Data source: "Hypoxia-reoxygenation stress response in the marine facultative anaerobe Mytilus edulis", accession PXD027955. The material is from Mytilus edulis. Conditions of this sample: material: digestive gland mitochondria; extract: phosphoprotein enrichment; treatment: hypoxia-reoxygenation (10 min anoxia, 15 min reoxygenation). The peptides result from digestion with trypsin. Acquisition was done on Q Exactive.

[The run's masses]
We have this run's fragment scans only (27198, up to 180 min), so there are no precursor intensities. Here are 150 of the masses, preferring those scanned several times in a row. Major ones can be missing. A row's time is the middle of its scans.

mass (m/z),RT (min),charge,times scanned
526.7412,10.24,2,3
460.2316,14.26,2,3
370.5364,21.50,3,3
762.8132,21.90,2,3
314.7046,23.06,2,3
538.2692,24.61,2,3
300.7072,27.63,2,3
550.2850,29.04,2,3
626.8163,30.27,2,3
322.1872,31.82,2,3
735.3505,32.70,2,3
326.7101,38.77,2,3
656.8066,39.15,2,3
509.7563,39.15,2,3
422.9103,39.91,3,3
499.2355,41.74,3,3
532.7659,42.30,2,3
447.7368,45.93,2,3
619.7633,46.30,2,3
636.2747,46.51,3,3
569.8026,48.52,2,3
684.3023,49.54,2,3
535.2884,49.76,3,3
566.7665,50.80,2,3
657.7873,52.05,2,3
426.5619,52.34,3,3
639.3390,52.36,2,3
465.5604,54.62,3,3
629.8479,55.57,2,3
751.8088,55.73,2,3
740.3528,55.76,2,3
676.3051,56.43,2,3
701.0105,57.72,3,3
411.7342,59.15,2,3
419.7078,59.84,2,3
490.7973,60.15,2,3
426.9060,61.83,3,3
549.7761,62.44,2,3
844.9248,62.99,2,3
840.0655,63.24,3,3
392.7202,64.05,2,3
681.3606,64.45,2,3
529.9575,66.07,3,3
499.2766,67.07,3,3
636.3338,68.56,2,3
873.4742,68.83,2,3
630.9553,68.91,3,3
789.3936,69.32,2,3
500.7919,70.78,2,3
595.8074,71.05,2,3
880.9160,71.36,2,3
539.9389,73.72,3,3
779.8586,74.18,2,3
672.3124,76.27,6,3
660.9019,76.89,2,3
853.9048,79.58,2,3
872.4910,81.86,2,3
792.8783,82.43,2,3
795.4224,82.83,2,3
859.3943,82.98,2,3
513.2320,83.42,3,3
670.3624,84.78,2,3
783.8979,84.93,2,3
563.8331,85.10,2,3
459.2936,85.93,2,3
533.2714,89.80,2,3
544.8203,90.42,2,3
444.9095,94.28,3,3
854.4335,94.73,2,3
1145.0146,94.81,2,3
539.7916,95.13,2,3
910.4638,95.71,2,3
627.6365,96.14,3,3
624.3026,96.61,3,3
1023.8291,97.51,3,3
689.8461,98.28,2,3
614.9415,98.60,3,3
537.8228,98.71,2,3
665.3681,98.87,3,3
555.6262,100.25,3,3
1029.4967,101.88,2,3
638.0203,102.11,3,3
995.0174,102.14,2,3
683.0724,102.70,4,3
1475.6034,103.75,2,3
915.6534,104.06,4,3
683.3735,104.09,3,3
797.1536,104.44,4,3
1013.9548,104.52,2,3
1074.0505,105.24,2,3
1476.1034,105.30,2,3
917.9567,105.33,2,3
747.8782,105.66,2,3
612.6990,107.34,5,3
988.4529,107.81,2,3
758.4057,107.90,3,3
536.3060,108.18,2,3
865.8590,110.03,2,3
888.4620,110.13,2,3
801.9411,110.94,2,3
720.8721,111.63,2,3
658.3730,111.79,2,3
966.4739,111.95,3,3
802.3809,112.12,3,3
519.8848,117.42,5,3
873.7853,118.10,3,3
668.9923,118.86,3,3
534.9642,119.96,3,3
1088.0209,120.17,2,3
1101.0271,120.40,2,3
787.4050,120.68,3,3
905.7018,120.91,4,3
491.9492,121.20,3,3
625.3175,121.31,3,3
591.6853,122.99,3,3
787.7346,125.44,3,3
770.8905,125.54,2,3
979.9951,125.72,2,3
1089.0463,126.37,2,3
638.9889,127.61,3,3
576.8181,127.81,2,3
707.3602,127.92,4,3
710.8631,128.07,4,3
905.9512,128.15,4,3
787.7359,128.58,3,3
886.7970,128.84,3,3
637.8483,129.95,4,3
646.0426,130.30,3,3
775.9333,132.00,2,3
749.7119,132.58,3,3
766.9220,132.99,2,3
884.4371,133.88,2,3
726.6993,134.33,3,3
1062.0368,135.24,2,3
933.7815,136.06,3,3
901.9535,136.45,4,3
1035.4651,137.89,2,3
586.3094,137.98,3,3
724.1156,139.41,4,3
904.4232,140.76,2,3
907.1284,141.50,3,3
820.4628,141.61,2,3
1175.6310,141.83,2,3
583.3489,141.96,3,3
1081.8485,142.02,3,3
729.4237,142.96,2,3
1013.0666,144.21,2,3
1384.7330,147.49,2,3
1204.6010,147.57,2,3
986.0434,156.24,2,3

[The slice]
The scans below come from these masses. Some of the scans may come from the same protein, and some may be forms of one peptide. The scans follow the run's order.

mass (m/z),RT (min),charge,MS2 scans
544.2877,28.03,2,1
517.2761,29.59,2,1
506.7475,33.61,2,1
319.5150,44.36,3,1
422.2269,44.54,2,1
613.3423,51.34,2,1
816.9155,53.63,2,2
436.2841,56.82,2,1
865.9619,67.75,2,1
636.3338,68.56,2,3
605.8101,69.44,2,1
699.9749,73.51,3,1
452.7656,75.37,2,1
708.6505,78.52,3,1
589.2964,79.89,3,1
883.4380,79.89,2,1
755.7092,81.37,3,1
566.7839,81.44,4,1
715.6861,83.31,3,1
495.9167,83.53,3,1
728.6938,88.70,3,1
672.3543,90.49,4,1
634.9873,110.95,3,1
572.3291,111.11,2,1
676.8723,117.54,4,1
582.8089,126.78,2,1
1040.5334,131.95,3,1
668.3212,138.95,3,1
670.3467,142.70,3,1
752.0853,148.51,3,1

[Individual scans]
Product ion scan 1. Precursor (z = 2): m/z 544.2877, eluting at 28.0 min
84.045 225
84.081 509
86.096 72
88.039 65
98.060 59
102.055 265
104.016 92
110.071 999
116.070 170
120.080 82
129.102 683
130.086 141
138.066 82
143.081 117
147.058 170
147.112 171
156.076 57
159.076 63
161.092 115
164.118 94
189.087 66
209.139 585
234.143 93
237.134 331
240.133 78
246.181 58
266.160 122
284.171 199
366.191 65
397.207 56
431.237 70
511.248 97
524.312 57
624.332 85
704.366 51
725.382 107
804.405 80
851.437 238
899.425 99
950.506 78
Putative peptide: HVFTTAFHK
P(correct): 99%
Protein: Neurotransmitter-gated ion-channel ligand-binding domain-containing protein (MEDL_24482, A0A8S3RPW3)
Ions assigned: [(147.11, "y1"), (284.17, "y2"), (431.24, "y3"), (704.37, "y6"), (851.44, "y7"), (950.51, "y8"), (237.13, "b2"), (804.41, "b7"), (129.10, "y1-H2O"), (130.09, "y1-NH3"), (266.16, "y2-H2O"), (366.19, "b3-H2O"), (209.14, "a2"), (84.08, "imm. K-NH3"), (110.07, "imm. H"), (120.08, "imm. F")]

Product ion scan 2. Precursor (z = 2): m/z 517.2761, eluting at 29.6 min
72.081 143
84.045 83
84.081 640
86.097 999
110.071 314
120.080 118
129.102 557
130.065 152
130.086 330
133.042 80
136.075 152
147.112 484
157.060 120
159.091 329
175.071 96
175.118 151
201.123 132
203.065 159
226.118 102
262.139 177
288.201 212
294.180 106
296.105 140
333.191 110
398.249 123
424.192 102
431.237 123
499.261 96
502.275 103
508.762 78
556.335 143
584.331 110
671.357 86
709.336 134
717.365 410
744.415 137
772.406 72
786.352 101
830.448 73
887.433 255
Putative peptide: RLQWSTDK
P(correct): 99%
Protein: Neurotransmitter-gated ion-channel ligand-binding domain-containing protein (MEDL_24482, A0A8S3RPW3)
Ions assigned: [(147.11, "y1"), (262.14, "y2"), (398.25, "b3"), (584.33, "b4"), (671.36, "b5"), (772.41, "b6"), (887.43, "b7"), (129.10, "y1-H2O"), (130.09, "y1-NH3"), (556.34, "a4"), (744.42, "a6"), (508.76, "precursor-NH3++"), (84.05, "imm. Q-NH3"), (84.08, "imm. K-NH3"), (86.10, "imm. L/I"), (159.09, "imm. W")]

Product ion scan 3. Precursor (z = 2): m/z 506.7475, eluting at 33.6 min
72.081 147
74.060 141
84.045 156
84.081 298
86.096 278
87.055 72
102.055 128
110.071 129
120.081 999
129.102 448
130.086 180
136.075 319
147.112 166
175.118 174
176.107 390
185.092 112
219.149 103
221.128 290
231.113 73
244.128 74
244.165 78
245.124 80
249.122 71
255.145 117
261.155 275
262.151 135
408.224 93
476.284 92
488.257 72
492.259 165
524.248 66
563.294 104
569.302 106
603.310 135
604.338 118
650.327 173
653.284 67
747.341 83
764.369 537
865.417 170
Putative peptide: FTNSAMVSR
P(correct): 99%
Protein: 1-phosphatidylinositol 4-kinase (MEDL_59695, A0A8S3UPF6)
Ions assigned: [(175.12, "y1"), (262.15, "y2"), (492.26, "y4"), (563.29, "y5"), (650.33, "y6"), (764.37, "y7"), (865.42, "y8"), (249.12, "b2"), (245.12, "y2-NH3"), (747.34, "y7-NH3"), (231.11, "b2-H2O"), (221.13, "a2"), (72.08, "imm. V"), (74.06, "imm. T"), (87.06, "imm. N"), (120.08, "imm. F")]

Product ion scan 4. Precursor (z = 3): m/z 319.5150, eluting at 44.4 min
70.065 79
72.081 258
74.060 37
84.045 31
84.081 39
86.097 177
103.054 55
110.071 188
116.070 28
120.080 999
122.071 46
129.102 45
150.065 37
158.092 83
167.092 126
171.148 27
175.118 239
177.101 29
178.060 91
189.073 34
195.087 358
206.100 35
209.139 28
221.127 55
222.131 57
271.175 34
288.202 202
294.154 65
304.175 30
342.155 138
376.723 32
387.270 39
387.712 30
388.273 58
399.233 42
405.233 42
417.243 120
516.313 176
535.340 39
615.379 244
Putative peptide: FGHVVELR
P(correct): 99%
Protein: Ras GTPase-activating protein-binding protein 1,Ras GTPase-activating protein-binding protein 2 (MEDL_56608, A0A8S3UQB8)
Ions assigned: [(175.12, "y1"), (288.20, "y2"), (417.24, "y3"), (516.31, "y4"), (615.38, "y5"), (376.72, "y6++"), (405.23, "y7++"), (342.16, "b3"), (158.09, "y1-NH3"), (271.18, "y2-NH3"), (399.23, "y3-H2O"), (177.10, "a2"), (167.09, "internal-GH-CO"), (195.09, "internal-GH"), (294.15, "internal-GHV"), (72.08, "imm. V"), (84.05, "imm. E-H2O"), (86.10, "imm. L/I"), (110.07, "imm. H"), (120.08, "imm. F")]

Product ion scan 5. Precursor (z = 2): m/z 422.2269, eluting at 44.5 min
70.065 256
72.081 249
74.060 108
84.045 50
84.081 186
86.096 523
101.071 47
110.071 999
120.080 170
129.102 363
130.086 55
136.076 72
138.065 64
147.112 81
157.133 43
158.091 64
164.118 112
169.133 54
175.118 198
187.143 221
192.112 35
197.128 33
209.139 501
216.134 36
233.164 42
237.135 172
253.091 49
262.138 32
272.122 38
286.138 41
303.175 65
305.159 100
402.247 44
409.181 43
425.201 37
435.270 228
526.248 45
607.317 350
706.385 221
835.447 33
Putative peptide: HVGDIFR
P(correct): 98%
Protein: Chromo domain-containing protein (MEDL_31386, A0A8S3SLG9)
Ions assigned: [(175.12, "y1"), (435.27, "y3"), (607.32, "y5"), (706.39, "y6"), (237.14, "b2"), (409.18, "b4"), (158.09, "y1-NH3"), (305.16, "y2-NH3"), (209.14, "a2"), (272.12, "internal-VGD"), (286.14, "internal-GDI"), (72.08, "imm. V"), (86.10, "imm. L/I"), (110.07, "imm. H"), (120.08, "imm. F")]

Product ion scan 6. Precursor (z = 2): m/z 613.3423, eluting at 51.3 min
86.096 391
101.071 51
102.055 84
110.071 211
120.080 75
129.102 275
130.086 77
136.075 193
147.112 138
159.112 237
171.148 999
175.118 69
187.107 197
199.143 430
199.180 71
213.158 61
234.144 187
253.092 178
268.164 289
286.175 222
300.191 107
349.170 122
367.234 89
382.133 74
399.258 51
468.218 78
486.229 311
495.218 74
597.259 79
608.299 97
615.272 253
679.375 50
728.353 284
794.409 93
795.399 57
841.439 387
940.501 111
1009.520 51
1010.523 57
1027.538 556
Putative peptide: VVSVLLEHDSK
P(correct): 99%
Protein: ANK (MEDL_67026, A0A8S3VL63)
Ions assigned: [(147.11, "y1"), (234.14, "y2"), (349.17, "y3"), (486.23, "y4"), (615.27, "y5"), (728.35, "y6"), (841.44, "y7"), (940.50, "y8"), (1027.54, "y9"), (199.14, "b2"), (286.18, "b3"), (129.10, "y1-H2O"), (130.09, "y1-NH3"), (468.22, "y4-H2O"), (597.26, "y5-H2O"), (1009.52, "y9-H2O"), (268.16, "b3-H2O"), (367.23, "b4-H2O"), (171.15, "a2"), (159.11, "internal-VS-CO"), (187.11, "internal-VS"), (213.16, "internal-VL"), (253.09, "internal-HD"), (300.19, "internal-SVL"), (382.13, "internal-EHD"), (399.26, "internal-VSVL"), (495.22, "internal-LEHD"), (86.10, "imm. L/I"), (102.06, "imm. E"), (110.07, "imm. H"), (1010.52, "y9-H2O 13C")]

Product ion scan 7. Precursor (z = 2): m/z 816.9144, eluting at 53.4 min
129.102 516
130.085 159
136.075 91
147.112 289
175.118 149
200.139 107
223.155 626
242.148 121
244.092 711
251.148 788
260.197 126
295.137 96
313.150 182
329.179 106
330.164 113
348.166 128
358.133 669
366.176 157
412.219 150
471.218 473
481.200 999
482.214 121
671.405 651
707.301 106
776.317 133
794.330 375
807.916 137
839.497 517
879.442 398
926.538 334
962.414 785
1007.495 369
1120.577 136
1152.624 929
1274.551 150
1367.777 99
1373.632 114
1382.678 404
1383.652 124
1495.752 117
Putative peptide: HLDDPESPAPSQVIK
P(correct): 99%
Protein: Paraoxonase (MEDL_45552, A0A8S3THD7)
Ions assigned: [(147.11, "y1"), (260.20, "y2"), (671.41, "y6"), (839.50, "y8"), (926.54, "y9"), (1152.62, "y11"), (1382.68, "y13"), (1495.75, "y14"), (251.15, "b2"), (366.18, "b3"), (481.20, "b4"), (707.30, "b6"), (794.33, "b7"), (962.41, "b9"), (1274.55, "b12"), (1373.63, "b13"), (129.10, "y1-H2O"), (130.09, "y1-NH3"), (348.17, "b3-H2O"), (776.32, "b7-H2O"), (223.16, "a2"), (807.92, "precursor-H2O++"), (295.14, "internal-PSQ-H2O"), (313.15, "internal-PSQ"), (412.22, "internal-PSQV")]

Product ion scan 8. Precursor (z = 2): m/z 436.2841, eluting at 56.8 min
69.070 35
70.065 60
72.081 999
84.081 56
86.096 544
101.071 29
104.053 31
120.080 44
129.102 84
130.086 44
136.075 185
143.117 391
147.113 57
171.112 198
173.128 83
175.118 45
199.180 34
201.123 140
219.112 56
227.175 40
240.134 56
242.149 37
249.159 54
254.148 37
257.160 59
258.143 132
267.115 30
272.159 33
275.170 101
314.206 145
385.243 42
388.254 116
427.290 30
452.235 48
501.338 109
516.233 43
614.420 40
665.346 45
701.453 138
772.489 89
Putative peptide: VASLLLQK
P(correct): 99%
Protein: ANK (MEDL_67026, A0A8S3VL63)
Ions assigned: [(147.11, "y1"), (275.17, "y2"), (388.25, "y3"), (501.34, "y4"), (614.42, "y5"), (701.45, "y6"), (772.49, "y7"), (171.11, "b2"), (258.14, "b3"), (129.10, "y1-H2O"), (130.09, "y1-NH3"), (257.16, "y2-H2O"), (240.13, "b3-H2O"), (143.12, "a2"), (173.13, "internal-SL-CO"), (199.18, "internal-LL-CO"), (201.12, "internal-SL"), (227.18, "internal-LL"), (242.15, "internal-LQ"), (254.15, "internal-ASL-H2O"), (272.16, "internal-ASL"), (314.21, "internal-SLL"), (385.24, "internal-ASLL"), (427.29, "internal-SLLL"), (72.08, "imm. V"), (84.08, "imm. K-NH3"), (86.10, "imm. L/I"), (101.07, "imm. Q")]

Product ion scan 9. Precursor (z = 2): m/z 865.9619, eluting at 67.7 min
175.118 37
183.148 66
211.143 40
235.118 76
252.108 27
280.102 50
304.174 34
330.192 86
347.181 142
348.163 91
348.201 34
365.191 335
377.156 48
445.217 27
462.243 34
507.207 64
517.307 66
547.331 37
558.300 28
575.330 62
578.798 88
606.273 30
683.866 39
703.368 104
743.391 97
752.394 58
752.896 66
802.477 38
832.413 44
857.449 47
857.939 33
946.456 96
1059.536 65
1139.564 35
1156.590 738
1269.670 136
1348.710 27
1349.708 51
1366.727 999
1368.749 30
Putative peptide: LNHPLPLNEGEALASR
P(correct): 99%
Protein: ANK (MEDL_67026, A0A8S3VL63)
Ions assigned: [(175.12, "y1"), (517.31, "y5"), (703.37, "y7"), (832.41, "y8"), (946.46, "y9"), (1059.54, "y10"), (1156.59, "y11"), (578.80, "y11++"), (1269.67, "y12"), (1366.73, "y13"), (683.87, "y13++"), (752.39, "y14++"), (365.19, "b3"), (462.24, "b4"), (575.33, "b5"), (1139.56, "y11-NH3"), (1348.71, "y13-H2O"), (1349.71, "y13-NH3"), (743.39, "y14-H2O++"), (347.18, "b3-H2O"), (348.16, "b3-NH3"), (445.22, "b4-NH3"), (558.30, "b5-NH3"), (547.33, "a5"), (857.45, "precursor-NH3++"), (183.15, "internal-PL-CO"), (211.14, "internal-PL"), (235.12, "internal-HP"), (252.11, "internal-NH"), (348.20, "internal-HPL"), (752.90, "y14++ 13C")]

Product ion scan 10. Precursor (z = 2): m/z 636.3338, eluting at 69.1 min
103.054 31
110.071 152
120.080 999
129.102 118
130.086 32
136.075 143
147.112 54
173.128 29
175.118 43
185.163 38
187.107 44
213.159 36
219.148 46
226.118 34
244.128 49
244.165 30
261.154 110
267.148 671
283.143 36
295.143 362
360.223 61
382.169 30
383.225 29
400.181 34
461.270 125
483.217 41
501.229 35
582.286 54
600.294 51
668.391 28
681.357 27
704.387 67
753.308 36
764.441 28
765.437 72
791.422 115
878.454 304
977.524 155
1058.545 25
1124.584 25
Putative peptide: FFVSSGSVTVNK
P(correct): 99%
Protein: F-ATPase delta subunit (MEDL_4735, A0A8S3Q2E4)
Ions assigned: [(147.11, "y1"), (261.15, "y2"), (360.22, "y3"), (461.27, "y4"), (704.39, "y7"), (791.42, "y8"), (878.45, "y9"), (977.52, "y10"), (1124.58, "y11"), (295.14, "b2"), (129.10, "y1-H2O"), (130.09, "y1-NH3"), (244.13, "y2-NH3"), (267.15, "a2"), (187.11, "internal-VS"), (120.08, "imm. F")]

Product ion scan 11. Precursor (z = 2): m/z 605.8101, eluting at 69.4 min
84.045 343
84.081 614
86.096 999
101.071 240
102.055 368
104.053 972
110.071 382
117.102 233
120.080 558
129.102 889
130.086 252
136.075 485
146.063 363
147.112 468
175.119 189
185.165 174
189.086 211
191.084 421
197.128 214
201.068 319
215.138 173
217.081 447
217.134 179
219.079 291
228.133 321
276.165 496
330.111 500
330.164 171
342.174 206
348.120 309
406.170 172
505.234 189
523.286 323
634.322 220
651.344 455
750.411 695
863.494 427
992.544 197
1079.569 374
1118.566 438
Putative peptide: MSELVQNYVK
P(correct): 99%
Protein: TXNRD (MEDL_26, A0A8S3PLQ7)
Ions assigned: [(147.11, "y1"), (523.29, "y4"), (651.34, "y5"), (750.41, "y6"), (863.49, "y7"), (992.54, "y8"), (1079.57, "y9"), (219.08, "b2"), (348.12, "b3"), (129.10, "y1-H2O"), (130.09, "y1-NH3"), (634.32, "y5-NH3"), (201.07, "b2-H2O"), (330.11, "b3-H2O"), (191.08, "a2"), (189.09, "internal-SE-CO"), (217.08, "internal-SE"), (228.13, "internal-VQ"), (330.16, "internal-SEL"), (342.17, "internal-VQN"), (406.17, "internal-QNY"), (84.05, "imm. E-H2O"), (84.08, "imm. K-NH3"), (86.10, "imm. L/I"), (101.07, "imm. Q"), (102.06, "imm. E"), (104.05, "imm. M"), (136.08, "imm. Y")]

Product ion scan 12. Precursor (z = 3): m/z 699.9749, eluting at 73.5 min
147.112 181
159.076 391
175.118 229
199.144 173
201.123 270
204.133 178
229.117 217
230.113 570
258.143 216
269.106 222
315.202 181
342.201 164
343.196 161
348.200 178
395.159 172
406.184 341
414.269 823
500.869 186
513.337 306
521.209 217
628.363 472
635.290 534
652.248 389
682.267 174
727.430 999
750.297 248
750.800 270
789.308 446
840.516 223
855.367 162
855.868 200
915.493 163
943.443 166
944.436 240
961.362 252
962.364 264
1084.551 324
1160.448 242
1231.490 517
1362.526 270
Putative peptide: N(+0.98)GLTPLHMAAQGDHMDC(+57.02)AR as its M+2 isotope
P(correct): 90%
Protein: ANK (MEDL_67026, A0A8S3VL63)
Ions assigned: [(175.12, "y1"), (406.18, "y3"), (521.21, "y4"), (652.25, "y5"), (789.31, "y6"), (395.16, "y6++"), (961.36, "y8"), (1160.45, "y10"), (1231.49, "y11"), (1362.53, "y12"), (750.30, "y13++"), (855.37, "y15++"), (258.14, "a3"), (348.20, "internal-PLH"), (750.80, "y13++ 13C"), (855.87, "y15++ 13C"), (962.36, "y8 13C")]

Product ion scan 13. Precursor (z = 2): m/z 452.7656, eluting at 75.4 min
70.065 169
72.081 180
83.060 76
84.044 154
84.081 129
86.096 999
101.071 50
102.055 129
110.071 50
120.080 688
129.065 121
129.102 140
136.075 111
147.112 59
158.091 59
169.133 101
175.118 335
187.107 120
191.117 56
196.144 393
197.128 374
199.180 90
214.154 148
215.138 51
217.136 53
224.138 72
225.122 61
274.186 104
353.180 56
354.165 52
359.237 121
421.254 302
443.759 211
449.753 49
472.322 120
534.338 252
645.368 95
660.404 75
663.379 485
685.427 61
Putative peptide: QIEIFVR
P(correct): 99%
Protein: Fucolectin tachylectin-4 pentraxin-1 domain-containing protein (MEDL_11509, A0A8S3QUB9)
Ions assigned: [(175.12, "y1"), (274.19, "y2"), (421.25, "y3"), (534.34, "y4"), (663.38, "y5"), (158.09, "y1-NH3"), (645.37, "y5-H2O"), (224.14, "b2-H2O"), (225.12, "b2-NH3"), (353.18, "b3-H2O"), (354.17, "b3-NH3"), (101.07, "a1"), (214.15, "a2"), (443.76, "precursor-H2O++"), (72.08, "imm. V"), (84.04, "imm. E-H2O"), (86.10, "imm. L/I"), (102.06, "imm. E"), (120.08, "imm. F")]

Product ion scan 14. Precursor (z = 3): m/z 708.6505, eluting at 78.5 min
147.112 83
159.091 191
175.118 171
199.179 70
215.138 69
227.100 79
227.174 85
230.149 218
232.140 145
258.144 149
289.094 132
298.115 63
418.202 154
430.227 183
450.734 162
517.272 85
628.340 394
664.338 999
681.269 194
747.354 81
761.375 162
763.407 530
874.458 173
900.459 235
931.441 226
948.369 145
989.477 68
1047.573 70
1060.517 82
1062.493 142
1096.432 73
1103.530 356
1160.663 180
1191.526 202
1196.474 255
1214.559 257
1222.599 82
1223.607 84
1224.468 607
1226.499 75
Putative peptide: GDRDQDSSSFEHVFVGEGR
P(correct): 90%
Protein: Uridylate-specific endoribonuclease (MEDL_32961, A0A8S3SFS2)
Ions assigned: [(175.12, "y1"), (232.14, "y2"), (418.20, "y4"), (517.27, "y5"), (664.34, "y6"), (763.41, "y7"), (900.46, "y8"), (450.73, "y8++"), (948.37, "b9"), (1224.47, "b11"), (681.27, "b12++"), (1196.47, "a11")]

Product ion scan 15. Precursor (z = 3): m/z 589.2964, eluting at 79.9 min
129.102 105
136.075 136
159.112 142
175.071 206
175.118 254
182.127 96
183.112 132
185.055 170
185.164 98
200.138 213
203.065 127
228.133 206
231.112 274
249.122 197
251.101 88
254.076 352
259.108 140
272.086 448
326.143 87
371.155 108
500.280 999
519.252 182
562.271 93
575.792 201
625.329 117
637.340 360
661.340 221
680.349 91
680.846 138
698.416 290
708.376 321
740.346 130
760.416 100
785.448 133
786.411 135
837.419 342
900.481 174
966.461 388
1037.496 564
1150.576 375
Putative peptide: DSSVQVLAEEAHPIDR
P(correct): 99%
Protein: F-ATPase delta subunit (MEDL_4735, A0A8S3Q2E4)
Ions assigned: [(175.12, "y1"), (500.28, "y4"), (637.34, "y5"), (708.38, "y6"), (837.42, "y7"), (966.46, "y8"), (1037.50, "y9"), (519.25, "y9++"), (1150.58, "y10"), (575.79, "y10++"), (625.33, "y11++"), (203.07, "b2"), (680.35, "y12-H2O++"), (680.85, "y12-NH3++"), (185.06, "b2-H2O"), (272.09, "b3-H2O"), (371.16, "b4-H2O"), (175.07, "a2"), (200.14, "internal-VQ-CO"), (228.13, "internal-VQ")]

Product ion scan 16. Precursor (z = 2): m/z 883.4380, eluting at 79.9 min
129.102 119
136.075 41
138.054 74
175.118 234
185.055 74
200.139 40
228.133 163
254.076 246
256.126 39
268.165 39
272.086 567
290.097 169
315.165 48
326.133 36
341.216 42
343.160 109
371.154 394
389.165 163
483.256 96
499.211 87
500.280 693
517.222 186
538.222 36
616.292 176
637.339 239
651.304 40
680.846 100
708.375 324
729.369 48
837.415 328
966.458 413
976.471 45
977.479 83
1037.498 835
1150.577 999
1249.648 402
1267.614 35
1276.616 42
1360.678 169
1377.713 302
Same neutral mass as scan 15, in a different charge state and at about the same time. Shared peaks include that scan's y1, y4, y5, y6, y7, y8, y9 and y10.
Putative peptide: DSSVQVLAEEAHPIDR
P(correct): 99%
Protein: F-ATPase delta subunit (MEDL_4735, A0A8S3Q2E4)
Ions assigned: [(175.12, "y1"), (500.28, "y4"), (637.34, "y5"), (708.38, "y6"), (837.42, "y7"), (966.46, "y8"), (1037.50, "y9"), (1150.58, "y10"), (1249.65, "y11"), (1377.71, "y12"), (290.10, "b3"), (389.17, "b4"), (517.22, "b5"), (616.29, "b6"), (729.37, "b7"), (483.26, "y4-NH3"), (1360.68, "y12-NH3"), (680.85, "y12-NH3++"), (185.06, "b2-H2O"), (272.09, "b3-H2O"), (371.15, "b4-H2O"), (499.21, "b5-H2O"), (200.14, "internal-VQ-CO"), (228.13, "internal-VQ"), (315.17, "internal-SVQ"), (341.22, "internal-QVL")]

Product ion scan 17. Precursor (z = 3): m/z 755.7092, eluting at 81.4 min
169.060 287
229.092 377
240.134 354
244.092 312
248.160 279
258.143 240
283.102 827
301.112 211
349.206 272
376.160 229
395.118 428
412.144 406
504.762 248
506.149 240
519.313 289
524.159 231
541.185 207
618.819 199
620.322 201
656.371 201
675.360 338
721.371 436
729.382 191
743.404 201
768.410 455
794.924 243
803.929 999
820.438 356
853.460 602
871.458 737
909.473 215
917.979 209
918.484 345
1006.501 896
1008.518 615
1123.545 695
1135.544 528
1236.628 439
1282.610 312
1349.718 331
Putative peptide: EGNEEVASVLLDHGASHGLTTK as its M+1 isotope
P(correct): 99%
Protein: ANK (MEDL_67026, A0A8S3VL63)
Ions assigned: [(248.16, "y2"), (349.21, "y3"), (519.31, "y5"), (656.37, "y6"), (743.40, "y7"), (871.46, "y9"), (1008.52, "y10"), (504.76, "y10++"), (1123.55, "y11"), (1236.63, "y12"), (618.82, "y12++"), (1349.72, "y13"), (675.36, "y13++"), (768.41, "y15++"), (803.93, "y16++"), (853.46, "y17++"), (917.98, "y18++"), (301.11, "b3"), (794.92, "y16-H2O++"), (909.47, "y18-NH3++"), (169.06, "b2-H2O"), (283.10, "b3-H2O"), (412.14, "b4-H2O"), (541.19, "b5-H2O"), (240.13, "internal-VAS-H2O"), (244.09, "internal-NE"), (258.14, "internal-VAS"), (918.48, "y18++ 13C")]

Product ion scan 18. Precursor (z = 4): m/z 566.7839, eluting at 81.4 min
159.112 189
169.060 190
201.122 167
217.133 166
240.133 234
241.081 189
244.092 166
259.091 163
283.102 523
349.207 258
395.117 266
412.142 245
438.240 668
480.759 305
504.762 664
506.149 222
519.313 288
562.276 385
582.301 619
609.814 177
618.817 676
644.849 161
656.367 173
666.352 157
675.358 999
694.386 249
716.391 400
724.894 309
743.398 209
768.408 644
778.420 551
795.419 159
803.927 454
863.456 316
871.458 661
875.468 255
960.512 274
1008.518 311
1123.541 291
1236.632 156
Putative peptide: EGNEEVASVLLDHGASHGLTTK
P(correct): 99%
Protein: ANK (MEDL_67026, A0A8S3VL63)
Ions assigned: [(349.21, "y3"), (519.31, "y5"), (656.37, "y6"), (743.40, "y7"), (871.46, "y9"), (1008.52, "y10"), (504.76, "y10++"), (1123.54, "y11"), (562.28, "y11++"), (1236.63, "y12"), (618.82, "y12++"), (675.36, "y13++"), (724.89, "y14++"), (768.41, "y15++"), (803.93, "y16++"), (609.81, "y12-H2O++"), (666.35, "y13-H2O++"), (795.42, "y16-NH3++"), (169.06, "b2-H2O"), (283.10, "b3-H2O"), (412.14, "b4-H2O"), (241.08, "internal-EE-H2O"), (244.09, "internal-NE"), (259.09, "internal-EE")]

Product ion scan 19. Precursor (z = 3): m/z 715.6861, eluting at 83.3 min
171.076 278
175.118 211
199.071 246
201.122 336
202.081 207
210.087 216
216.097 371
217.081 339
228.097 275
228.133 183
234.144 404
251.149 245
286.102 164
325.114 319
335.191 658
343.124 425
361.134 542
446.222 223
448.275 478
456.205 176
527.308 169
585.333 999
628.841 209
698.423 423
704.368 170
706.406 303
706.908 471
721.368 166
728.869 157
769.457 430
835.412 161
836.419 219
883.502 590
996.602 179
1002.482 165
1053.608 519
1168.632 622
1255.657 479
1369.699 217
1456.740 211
Putative peptide: GSTDINTSNSN(+0.98)GLNALHLTSK
P(correct): 99%
Protein: ANK (MEDL_67026, A0A8S3VL63)
Ions assigned: [(234.14, "y2"), (335.19, "y3"), (448.28, "y4"), (585.33, "y5"), (698.42, "y6"), (769.46, "y7"), (883.50, "y8"), (996.60, "y9"), (1053.61, "y10"), (527.31, "y10++"), (1168.63, "y11"), (1255.66, "y12"), (1369.70, "y13"), (1456.74, "y14"), (728.87, "y14++"), (836.42, "y16++"), (361.13, "b4"), (228.10, "b3-H2O"), (343.12, "b4-H2O"), (456.21, "b5-H2O"), (199.07, "internal-TD-H2O"), (202.08, "internal-SN"), (216.10, "internal-NT"), (217.08, "internal-TD"), (228.13, "internal-IN"), (251.15, "internal-LH")]

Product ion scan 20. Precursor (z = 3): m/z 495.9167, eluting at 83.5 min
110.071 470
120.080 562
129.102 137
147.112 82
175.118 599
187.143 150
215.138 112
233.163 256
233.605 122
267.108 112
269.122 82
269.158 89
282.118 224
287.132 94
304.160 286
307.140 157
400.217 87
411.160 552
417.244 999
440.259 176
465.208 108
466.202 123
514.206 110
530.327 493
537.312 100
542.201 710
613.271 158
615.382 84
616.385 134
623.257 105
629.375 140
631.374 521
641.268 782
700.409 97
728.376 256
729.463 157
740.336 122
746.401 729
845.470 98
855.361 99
Putative peptide: SGHEMVVDTLLER
P(correct): 99%
Protein: ANK (MEDL_67026, A0A8S3VL63)
Ions assigned: [(175.12, "y1"), (304.16, "y2"), (417.24, "y3"), (530.33, "y4"), (631.37, "y5"), (746.40, "y6"), (845.47, "y7"), (282.12, "b3"), (411.16, "b4"), (542.20, "b5"), (641.27, "b6"), (740.34, "b7"), (855.36, "b8"), (287.13, "y2-NH3"), (400.22, "y3-NH3"), (623.26, "b6-H2O"), (514.21, "a5"), (613.27, "a6"), (187.14, "internal-TL-CO"), (215.14, "internal-TL"), (267.11, "internal-HE"), (110.07, "imm. H")]

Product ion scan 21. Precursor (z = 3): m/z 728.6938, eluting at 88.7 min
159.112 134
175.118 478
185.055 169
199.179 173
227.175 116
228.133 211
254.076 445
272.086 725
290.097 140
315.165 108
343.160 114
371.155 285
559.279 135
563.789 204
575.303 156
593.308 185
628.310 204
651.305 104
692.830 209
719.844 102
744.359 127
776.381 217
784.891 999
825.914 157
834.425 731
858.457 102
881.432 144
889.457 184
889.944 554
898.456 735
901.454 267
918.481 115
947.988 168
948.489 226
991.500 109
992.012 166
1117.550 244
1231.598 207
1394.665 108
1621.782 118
Relative to scan 15, the neutral mass is about 418.19 Da heavier. Shared peaks include that scan's y1. Moved by the same mass, divided by the ion's charge: scan 15's y4 to 918.48 (y7 here), y10++ to 784.89 (y13++ here), y11++ to 834.43 (y14++ here).
Putative peptide: DSSVQVLAEEAHPIDRFDR
P(correct): 99%
Protein: F-ATPase delta subunit (MEDL_4735, A0A8S3Q2E4)
Ions assigned: [(175.12, "y1"), (593.31, "y4"), (918.48, "y7"), (563.79, "y9++"), (628.31, "y10++"), (692.83, "y11++"), (784.89, "y13++"), (834.43, "y14++"), (898.46, "y15++"), (947.99, "y16++"), (991.50, "y17++"), (290.10, "b3"), (575.30, "y4-H2O"), (901.45, "y7-NH3"), (776.38, "y13-NH3++"), (825.91, "y14-NH3++"), (889.46, "y15-H2O++"), (889.94, "y15-NH3++"), (185.06, "b2-H2O"), (272.09, "b3-H2O"), (371.16, "b4-H2O"), (228.13, "internal-VQ"), (315.17, "internal-SVQ"), (744.36, "internal-PIDRFD"), (948.49, "y16++ 13C")]

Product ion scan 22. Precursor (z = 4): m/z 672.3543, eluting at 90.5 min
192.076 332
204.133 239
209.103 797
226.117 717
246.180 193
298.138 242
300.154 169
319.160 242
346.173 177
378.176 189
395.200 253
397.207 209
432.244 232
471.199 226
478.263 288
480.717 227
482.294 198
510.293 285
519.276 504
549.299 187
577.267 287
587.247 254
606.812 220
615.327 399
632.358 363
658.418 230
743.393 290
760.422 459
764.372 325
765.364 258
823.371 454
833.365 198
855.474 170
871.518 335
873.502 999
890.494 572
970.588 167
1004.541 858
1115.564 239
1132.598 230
Putative peptide: AHN(+0.98)GLTPMHLAAQEDKVNVAEVLVK as its M+1 isotope
P(correct): 85%
Protein: ANK (MEDL_67026, A0A8S3VL63)
Ions assigned: [(246.18, "y2"), (658.42, "y6"), (871.52, "y8"), (970.59, "y9"), (209.10, "b2"), (823.37, "b8"), (480.72, "b9++"), (577.27, "b6-H2O"), (300.15, "internal-VAE")]

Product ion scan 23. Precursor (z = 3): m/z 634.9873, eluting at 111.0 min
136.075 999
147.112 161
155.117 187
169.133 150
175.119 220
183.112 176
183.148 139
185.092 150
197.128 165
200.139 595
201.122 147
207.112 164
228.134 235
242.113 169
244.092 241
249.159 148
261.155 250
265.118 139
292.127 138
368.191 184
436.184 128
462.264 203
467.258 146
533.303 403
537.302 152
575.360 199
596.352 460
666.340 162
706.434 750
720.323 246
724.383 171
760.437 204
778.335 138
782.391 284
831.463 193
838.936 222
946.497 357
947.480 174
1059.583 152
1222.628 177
Putative peptide: EETIHQIADSLEYLNK
P(correct): 60%
Protein: WASH1 (MEDL_67346, A0A8S3VDG4), if the peptide is right
Ions assigned: [(147.11, "y1"), (261.16, "y2"), (537.30, "y4"), (666.34, "y5"), (720.32, "b6-H2O"), (136.08, "imm. Y")]

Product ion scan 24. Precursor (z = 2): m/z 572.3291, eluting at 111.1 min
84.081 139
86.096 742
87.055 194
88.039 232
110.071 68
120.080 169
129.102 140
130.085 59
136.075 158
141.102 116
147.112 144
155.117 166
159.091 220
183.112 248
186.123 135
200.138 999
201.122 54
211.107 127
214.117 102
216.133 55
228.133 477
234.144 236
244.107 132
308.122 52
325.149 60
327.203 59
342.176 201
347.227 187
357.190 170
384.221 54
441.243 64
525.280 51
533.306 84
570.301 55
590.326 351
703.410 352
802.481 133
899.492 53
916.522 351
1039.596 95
Putative peptide: NLNVIGWLSK
P(correct): 99%
Protein: ALDH (MEDL_23986, A0A8S3RKC7)
Ions assigned: [(147.11, "y1"), (234.14, "y2"), (347.23, "y3"), (533.31, "y4"), (590.33, "y5"), (703.41, "y6"), (802.48, "y7"), (916.52, "y8"), (228.13, "b2"), (342.18, "b3"), (441.24, "b4"), (129.10, "y1-H2O"), (130.09, "y1-NH3"), (216.13, "y2-H2O"), (899.49, "y8-NH3"), (211.11, "b2-NH3"), (325.15, "b3-NH3"), (87.06, "a1"), (200.14, "a2"), (183.11, "internal-LS-H2O"), (186.12, "internal-NV-CO"), (201.12, "internal-LS"), (214.12, "internal-NV"), (244.11, "internal-GW"), (327.20, "internal-LNV"), (357.19, "internal-IGW"), (384.22, "internal-NVIG"), (84.08, "imm. K-NH3"), (86.10, "imm. L/I"), (159.09, "imm. W")]

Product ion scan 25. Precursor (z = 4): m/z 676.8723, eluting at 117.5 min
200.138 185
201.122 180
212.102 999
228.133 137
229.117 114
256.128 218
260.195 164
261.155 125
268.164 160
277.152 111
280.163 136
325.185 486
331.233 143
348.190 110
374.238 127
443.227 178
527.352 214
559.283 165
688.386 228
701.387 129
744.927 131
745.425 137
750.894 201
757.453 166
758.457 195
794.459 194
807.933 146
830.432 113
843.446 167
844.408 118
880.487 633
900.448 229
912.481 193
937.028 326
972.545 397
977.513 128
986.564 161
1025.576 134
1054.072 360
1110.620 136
Putative peptide: SSVPNIYAIGDVLHDRPELTPVAIK
P(correct): 90%
Protein: TXNRD (MEDL_26, A0A8S3PLQ7)
Ions assigned: [(260.20, "y2"), (331.23, "y3"), (527.35, "y5"), (688.39, "y12++"), (744.93, "y13++"), (794.46, "y14++"), (880.49, "y16++"), (937.03, "y17++"), (972.55, "y18++"), (1054.07, "y19++"), (1110.62, "y20++"), (256.13, "b3-H2O"), (268.16, "internal-PVA"), (325.19, "internal-PNI"), (348.19, "internal-IYA"), (559.28, "internal-PNIYA"), (745.43, "y13++ 13C")]

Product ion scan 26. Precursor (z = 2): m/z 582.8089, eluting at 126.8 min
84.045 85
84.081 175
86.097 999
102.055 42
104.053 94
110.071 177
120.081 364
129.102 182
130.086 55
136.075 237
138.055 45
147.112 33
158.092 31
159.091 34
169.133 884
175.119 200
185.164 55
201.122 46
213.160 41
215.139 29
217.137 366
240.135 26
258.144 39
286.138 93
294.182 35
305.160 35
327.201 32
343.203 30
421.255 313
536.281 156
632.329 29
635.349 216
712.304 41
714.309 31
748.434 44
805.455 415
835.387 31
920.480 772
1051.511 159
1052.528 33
Putative peptide: LMDGLVDVFR
P(correct): 99%
Protein: ALS2 (MEDL_15628, A0A8S3QYU3)
Ions assigned: [(175.12, "y1"), (421.26, "y3"), (536.28, "y4"), (635.35, "y5"), (748.43, "y6"), (805.46, "y7"), (920.48, "y8"), (1051.51, "y9"), (158.09, "y1-NH3"), (305.16, "y2-NH3"), (217.14, "a2"), (185.16, "internal-LV-CO"), (213.16, "internal-LV"), (286.14, "internal-DGL"), (86.10, "imm. L/I"), (104.05, "imm. M"), (120.08, "imm. F")]

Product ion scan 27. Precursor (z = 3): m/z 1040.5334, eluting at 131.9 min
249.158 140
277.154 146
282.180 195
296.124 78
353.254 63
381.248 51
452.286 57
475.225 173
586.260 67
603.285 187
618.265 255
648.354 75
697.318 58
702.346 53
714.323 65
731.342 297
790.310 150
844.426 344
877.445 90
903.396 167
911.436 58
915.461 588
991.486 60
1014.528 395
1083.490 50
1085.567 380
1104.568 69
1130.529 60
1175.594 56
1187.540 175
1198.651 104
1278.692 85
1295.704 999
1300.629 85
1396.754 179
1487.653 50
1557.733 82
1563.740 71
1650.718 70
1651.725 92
Putative peptide: YLLSNGASQGLATQDGFTPLAVALQQGNER
P(correct): 90%
Protein: ANK (MEDL_67026, A0A8S3VL63)
Ions assigned: [(475.23, "y4"), (603.29, "y5"), (731.34, "y6"), (844.43, "y7"), (915.46, "y8"), (1014.53, "y9"), (1085.57, "y10"), (1198.65, "y11"), (1295.70, "y12"), (648.35, "y12++"), (1396.75, "y13"), (277.15, "b2"), (991.49, "b10"), (1104.57, "b11"), (1175.59, "b12"), (586.26, "y5-NH3"), (714.32, "y6-NH3"), (1278.69, "y12-NH3"), (702.35, "b7-NH3"), (249.16, "a2"), (282.18, "internal-PLA"), (381.25, "internal-PLAV"), (452.29, "internal-PLAVA")]

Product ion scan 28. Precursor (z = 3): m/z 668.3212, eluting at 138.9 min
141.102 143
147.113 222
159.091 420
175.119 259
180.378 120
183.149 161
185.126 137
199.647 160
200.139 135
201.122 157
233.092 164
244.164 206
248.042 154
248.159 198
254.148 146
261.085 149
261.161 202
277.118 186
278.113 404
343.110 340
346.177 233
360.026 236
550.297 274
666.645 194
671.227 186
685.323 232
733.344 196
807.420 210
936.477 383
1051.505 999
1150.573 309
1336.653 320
Putative peptide: YNLFEWVDEEKVFER
P(correct): 99%
Protein: Uridylate-specific endoribonuclease (MEDL_32961, A0A8S3SFS2)
Ions assigned: [(175.12, "y1"), (550.30, "y4"), (936.48, "y7"), (1051.51, "y8"), (1150.57, "y9"), (1336.65, "y10"), (733.34, "y11++"), (278.11, "b2"), (261.09, "b2-NH3"), (261.16, "internal-LF"), (277.12, "internal-FE"), (159.09, "imm. W")]

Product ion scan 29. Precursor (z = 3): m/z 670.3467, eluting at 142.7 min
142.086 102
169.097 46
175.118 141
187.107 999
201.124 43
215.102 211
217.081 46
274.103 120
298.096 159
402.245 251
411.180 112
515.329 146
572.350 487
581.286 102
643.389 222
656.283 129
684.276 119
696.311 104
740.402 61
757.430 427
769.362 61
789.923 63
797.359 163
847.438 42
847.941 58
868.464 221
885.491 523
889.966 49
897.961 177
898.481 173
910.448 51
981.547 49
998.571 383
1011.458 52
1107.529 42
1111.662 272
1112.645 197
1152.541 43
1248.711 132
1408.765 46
Putative peptide: DVTDGLC(+57.02)HLIQNAGLGGLR
P(correct): 99%
Protein: SLC12A4_6 (MEDL_64406, A0A8S3VH39)
Ions assigned: [(175.12, "y1"), (402.25, "y4"), (515.33, "y5"), (572.35, "y6"), (643.39, "y7"), (757.43, "y8"), (885.49, "y9"), (998.57, "y10"), (1111.66, "y11"), (1248.71, "y12"), (1408.77, "y13"), (789.92, "y15++"), (847.44, "y16++"), (897.96, "y17++"), (215.10, "b2"), (1011.46, "b9"), (740.40, "y8-NH3"), (868.46, "y9-NH3"), (981.55, "y10-NH3"), (187.11, "a2"), (201.12, "internal-VT"), (217.08, "internal-TD"), (274.10, "internal-TDG"), (298.10, "internal-C(+57.02)H"), (411.18, "internal-LC(+57.02)H"), (847.94, "y16++ 13C")]

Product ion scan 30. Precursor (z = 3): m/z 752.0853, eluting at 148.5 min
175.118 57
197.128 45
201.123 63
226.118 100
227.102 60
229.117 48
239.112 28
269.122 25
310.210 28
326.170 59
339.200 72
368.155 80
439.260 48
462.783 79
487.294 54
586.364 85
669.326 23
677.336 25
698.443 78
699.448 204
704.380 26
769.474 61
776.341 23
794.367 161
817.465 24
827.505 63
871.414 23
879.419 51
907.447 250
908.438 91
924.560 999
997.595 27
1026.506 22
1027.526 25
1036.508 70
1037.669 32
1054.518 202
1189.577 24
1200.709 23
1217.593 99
Putative peptide: THEPESLLFYIPQLVQALR
P(correct): 90%
Protein: 1-phosphatidylinositol 4-kinase (MEDL_59695, A0A8S3UPF6)
Ions assigned: [(175.12, "y1"), (487.29, "y4"), (586.36, "y5"), (699.45, "y6"), (827.51, "y7"), (924.56, "y8"), (462.78, "y8++"), (1200.71, "y10"), (239.11, "b2"), (368.16, "b3"), (794.37, "b7"), (907.45, "b8"), (1054.52, "b9"), (1217.59, "b10"), (1036.51, "b9-H2O"), (1189.58, "a10"), (201.12, "internal-SL"), (226.12, "internal-PQ"), (227.10, "internal-EP"), (339.20, "internal-IPQ")]

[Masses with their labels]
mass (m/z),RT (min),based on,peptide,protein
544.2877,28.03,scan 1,HVFTTAFHK,Neurotransmitter-gated ion-channel ligand-binding domain-containing protein (A0A8S3RPW3)
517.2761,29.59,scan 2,RLQWSTDK,Neurotransmitter-gated ion-channel ligand-binding domain-containing protein (A0A8S3RPW3)
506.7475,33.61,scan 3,FTNSAMVSR,1-phosphatidylinositol 4-kinase (A0A8S3UPF6)
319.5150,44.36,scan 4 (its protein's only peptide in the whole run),FGHVVELR,"Ras GTPase-activating protein-binding protein 1,Ras GTPase-activating protein-binding protein 2 (A0A8S3UQB8) (rests on one peptide)"
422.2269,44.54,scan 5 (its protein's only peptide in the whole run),HVGDIFR,Chromo domain-containing protein (A0A8S3SLG9) (rests on one peptide)
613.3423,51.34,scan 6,VVSVLLEHDSK,ANK (A0A8S3VL63)
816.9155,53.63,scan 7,HLDDPESPAPSQVIK,Paraoxonase (A0A8S3THD7)
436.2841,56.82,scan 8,VASLLLQK,ANK (A0A8S3VL63)
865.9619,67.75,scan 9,LNHPLPLNEGEALASR,ANK (A0A8S3VL63)
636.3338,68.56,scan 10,FFVSSGSVTVNK,F-ATPase delta subunit (A0A8S3Q2E4)
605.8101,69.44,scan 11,MSELVQNYVK,TXNRD (A0A8S3PLQ7)
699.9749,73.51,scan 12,N(+0.98)GLTPLHMAAQGDHMDC(+57.02)AR as its M+2 isotope,ANK (A0A8S3VL63)
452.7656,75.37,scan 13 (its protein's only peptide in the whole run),QIEIFVR,Fucolectin tachylectin-4 pentraxin-1 domain-containing protein (A0A8S3QUB9) (rests on one peptide)
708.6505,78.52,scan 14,GDRDQDSSSFEHVFVGEGR,Uridylate-specific endoribonuclease (A0A8S3SFS2)
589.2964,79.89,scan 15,DSSVQVLAEEAHPIDR,F-ATPase delta subunit (A0A8S3Q2E4)
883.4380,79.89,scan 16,DSSVQVLAEEAHPIDR,F-ATPase delta subunit (A0A8S3Q2E4)
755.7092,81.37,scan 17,EGNEEVASVLLDHGASHGLTTK as its M+1 isotope,ANK (A0A8S3VL63)
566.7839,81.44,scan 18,EGNEEVASVLLDHGASHGLTTK,ANK (A0A8S3VL63)
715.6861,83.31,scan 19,GSTDINTSNSN(+0.98)GLNALHLTSK,ANK (A0A8S3VL63)
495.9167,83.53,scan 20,SGHEMVVDTLLER,ANK (A0A8S3VL63)
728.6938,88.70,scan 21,DSSVQVLAEEAHPIDRFDR,F-ATPase delta subunit (A0A8S3Q2E4)
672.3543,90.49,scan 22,AHN(+0.98)GLTPMHLAAQEDKVNVAEVLVK as its M+1 isotope,ANK (A0A8S3VL63)
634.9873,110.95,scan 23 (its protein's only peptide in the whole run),EETIHQIADSLEYLNK (uncertain),"WASH1 (A0A8S3VDG4), if the peptide is right (rests on one peptide)"
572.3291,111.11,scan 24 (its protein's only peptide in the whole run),NLNVIGWLSK,ALDH (A0A8S3RKC7) (rests on one peptide)
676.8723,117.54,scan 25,SSVPNIYAIGDVLHDRPELTPVAIK,TXNRD (A0A8S3PLQ7)
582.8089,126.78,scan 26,LMDGLVDVFR,ALS2 (A0A8S3QYU3)
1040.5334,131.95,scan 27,YLLSNGASQGLATQDGFTPLAVALQQGNER,ANK (A0A8S3VL63)
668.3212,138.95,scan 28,YNLFEWVDEEKVFER,Uridylate-specific endoribonuclease (A0A8S3SFS2)
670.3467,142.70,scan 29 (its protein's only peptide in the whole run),DVTDGLC(+57.02)HLIQNAGLGGLR,SLC12A4_6 (A0A8S3VH39) (rests on one peptide)
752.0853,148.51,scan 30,THEPESLLFYIPQLVQALR,1-phosphatidylinositol 4-kinase (A0A8S3UPF6)

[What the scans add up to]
- Scans 1 and 2: 2 peptides of Neurotransmitter-gated ion-channel ligand-binding domain-containing protein (MEDL_24482, A0A8S3RPW3). These scans cover residues 25-33 and 83-90 of its 280 residues.
- Scans 3 and 30: 2 peptides of 1-phosphatidylinositol 4-kinase (MEDL_59695, A0A8S3UPF6). These scans cover residues 544-552 and 626-644 of its 1075 residues.
- Scans 6, 8, 9, 12, 17, 18, 19, 20, 22 and 27: 9 peptides of ANK (MEDL_67026, A0A8S3VL63). These scans cover residues 46-66, 141-181, 305-317, 327-345, 536-557, 574-581, 688-712 and 1246-1261 of its 1274 residues.
- Scans 10, 15, 16 and 21: 3 peptides of F-ATPase delta subunit (MEDL_4735, A0A8S3Q2E4). These scans cover residues 92-122 of its 163 residues.
- Scans 11 and 25: 2 peptides of TXNRD (MEDL_26, A0A8S3PLQ7). These scans cover residues 121-130 and 323-347 of its 1038 residues.
- Scans 14 and 28: 2 peptides of Uridylate-specific endoribonuclease (MEDL_32961, A0A8S3SFS2). These scans cover residues 20-34 and 115-133 of its 248 residues.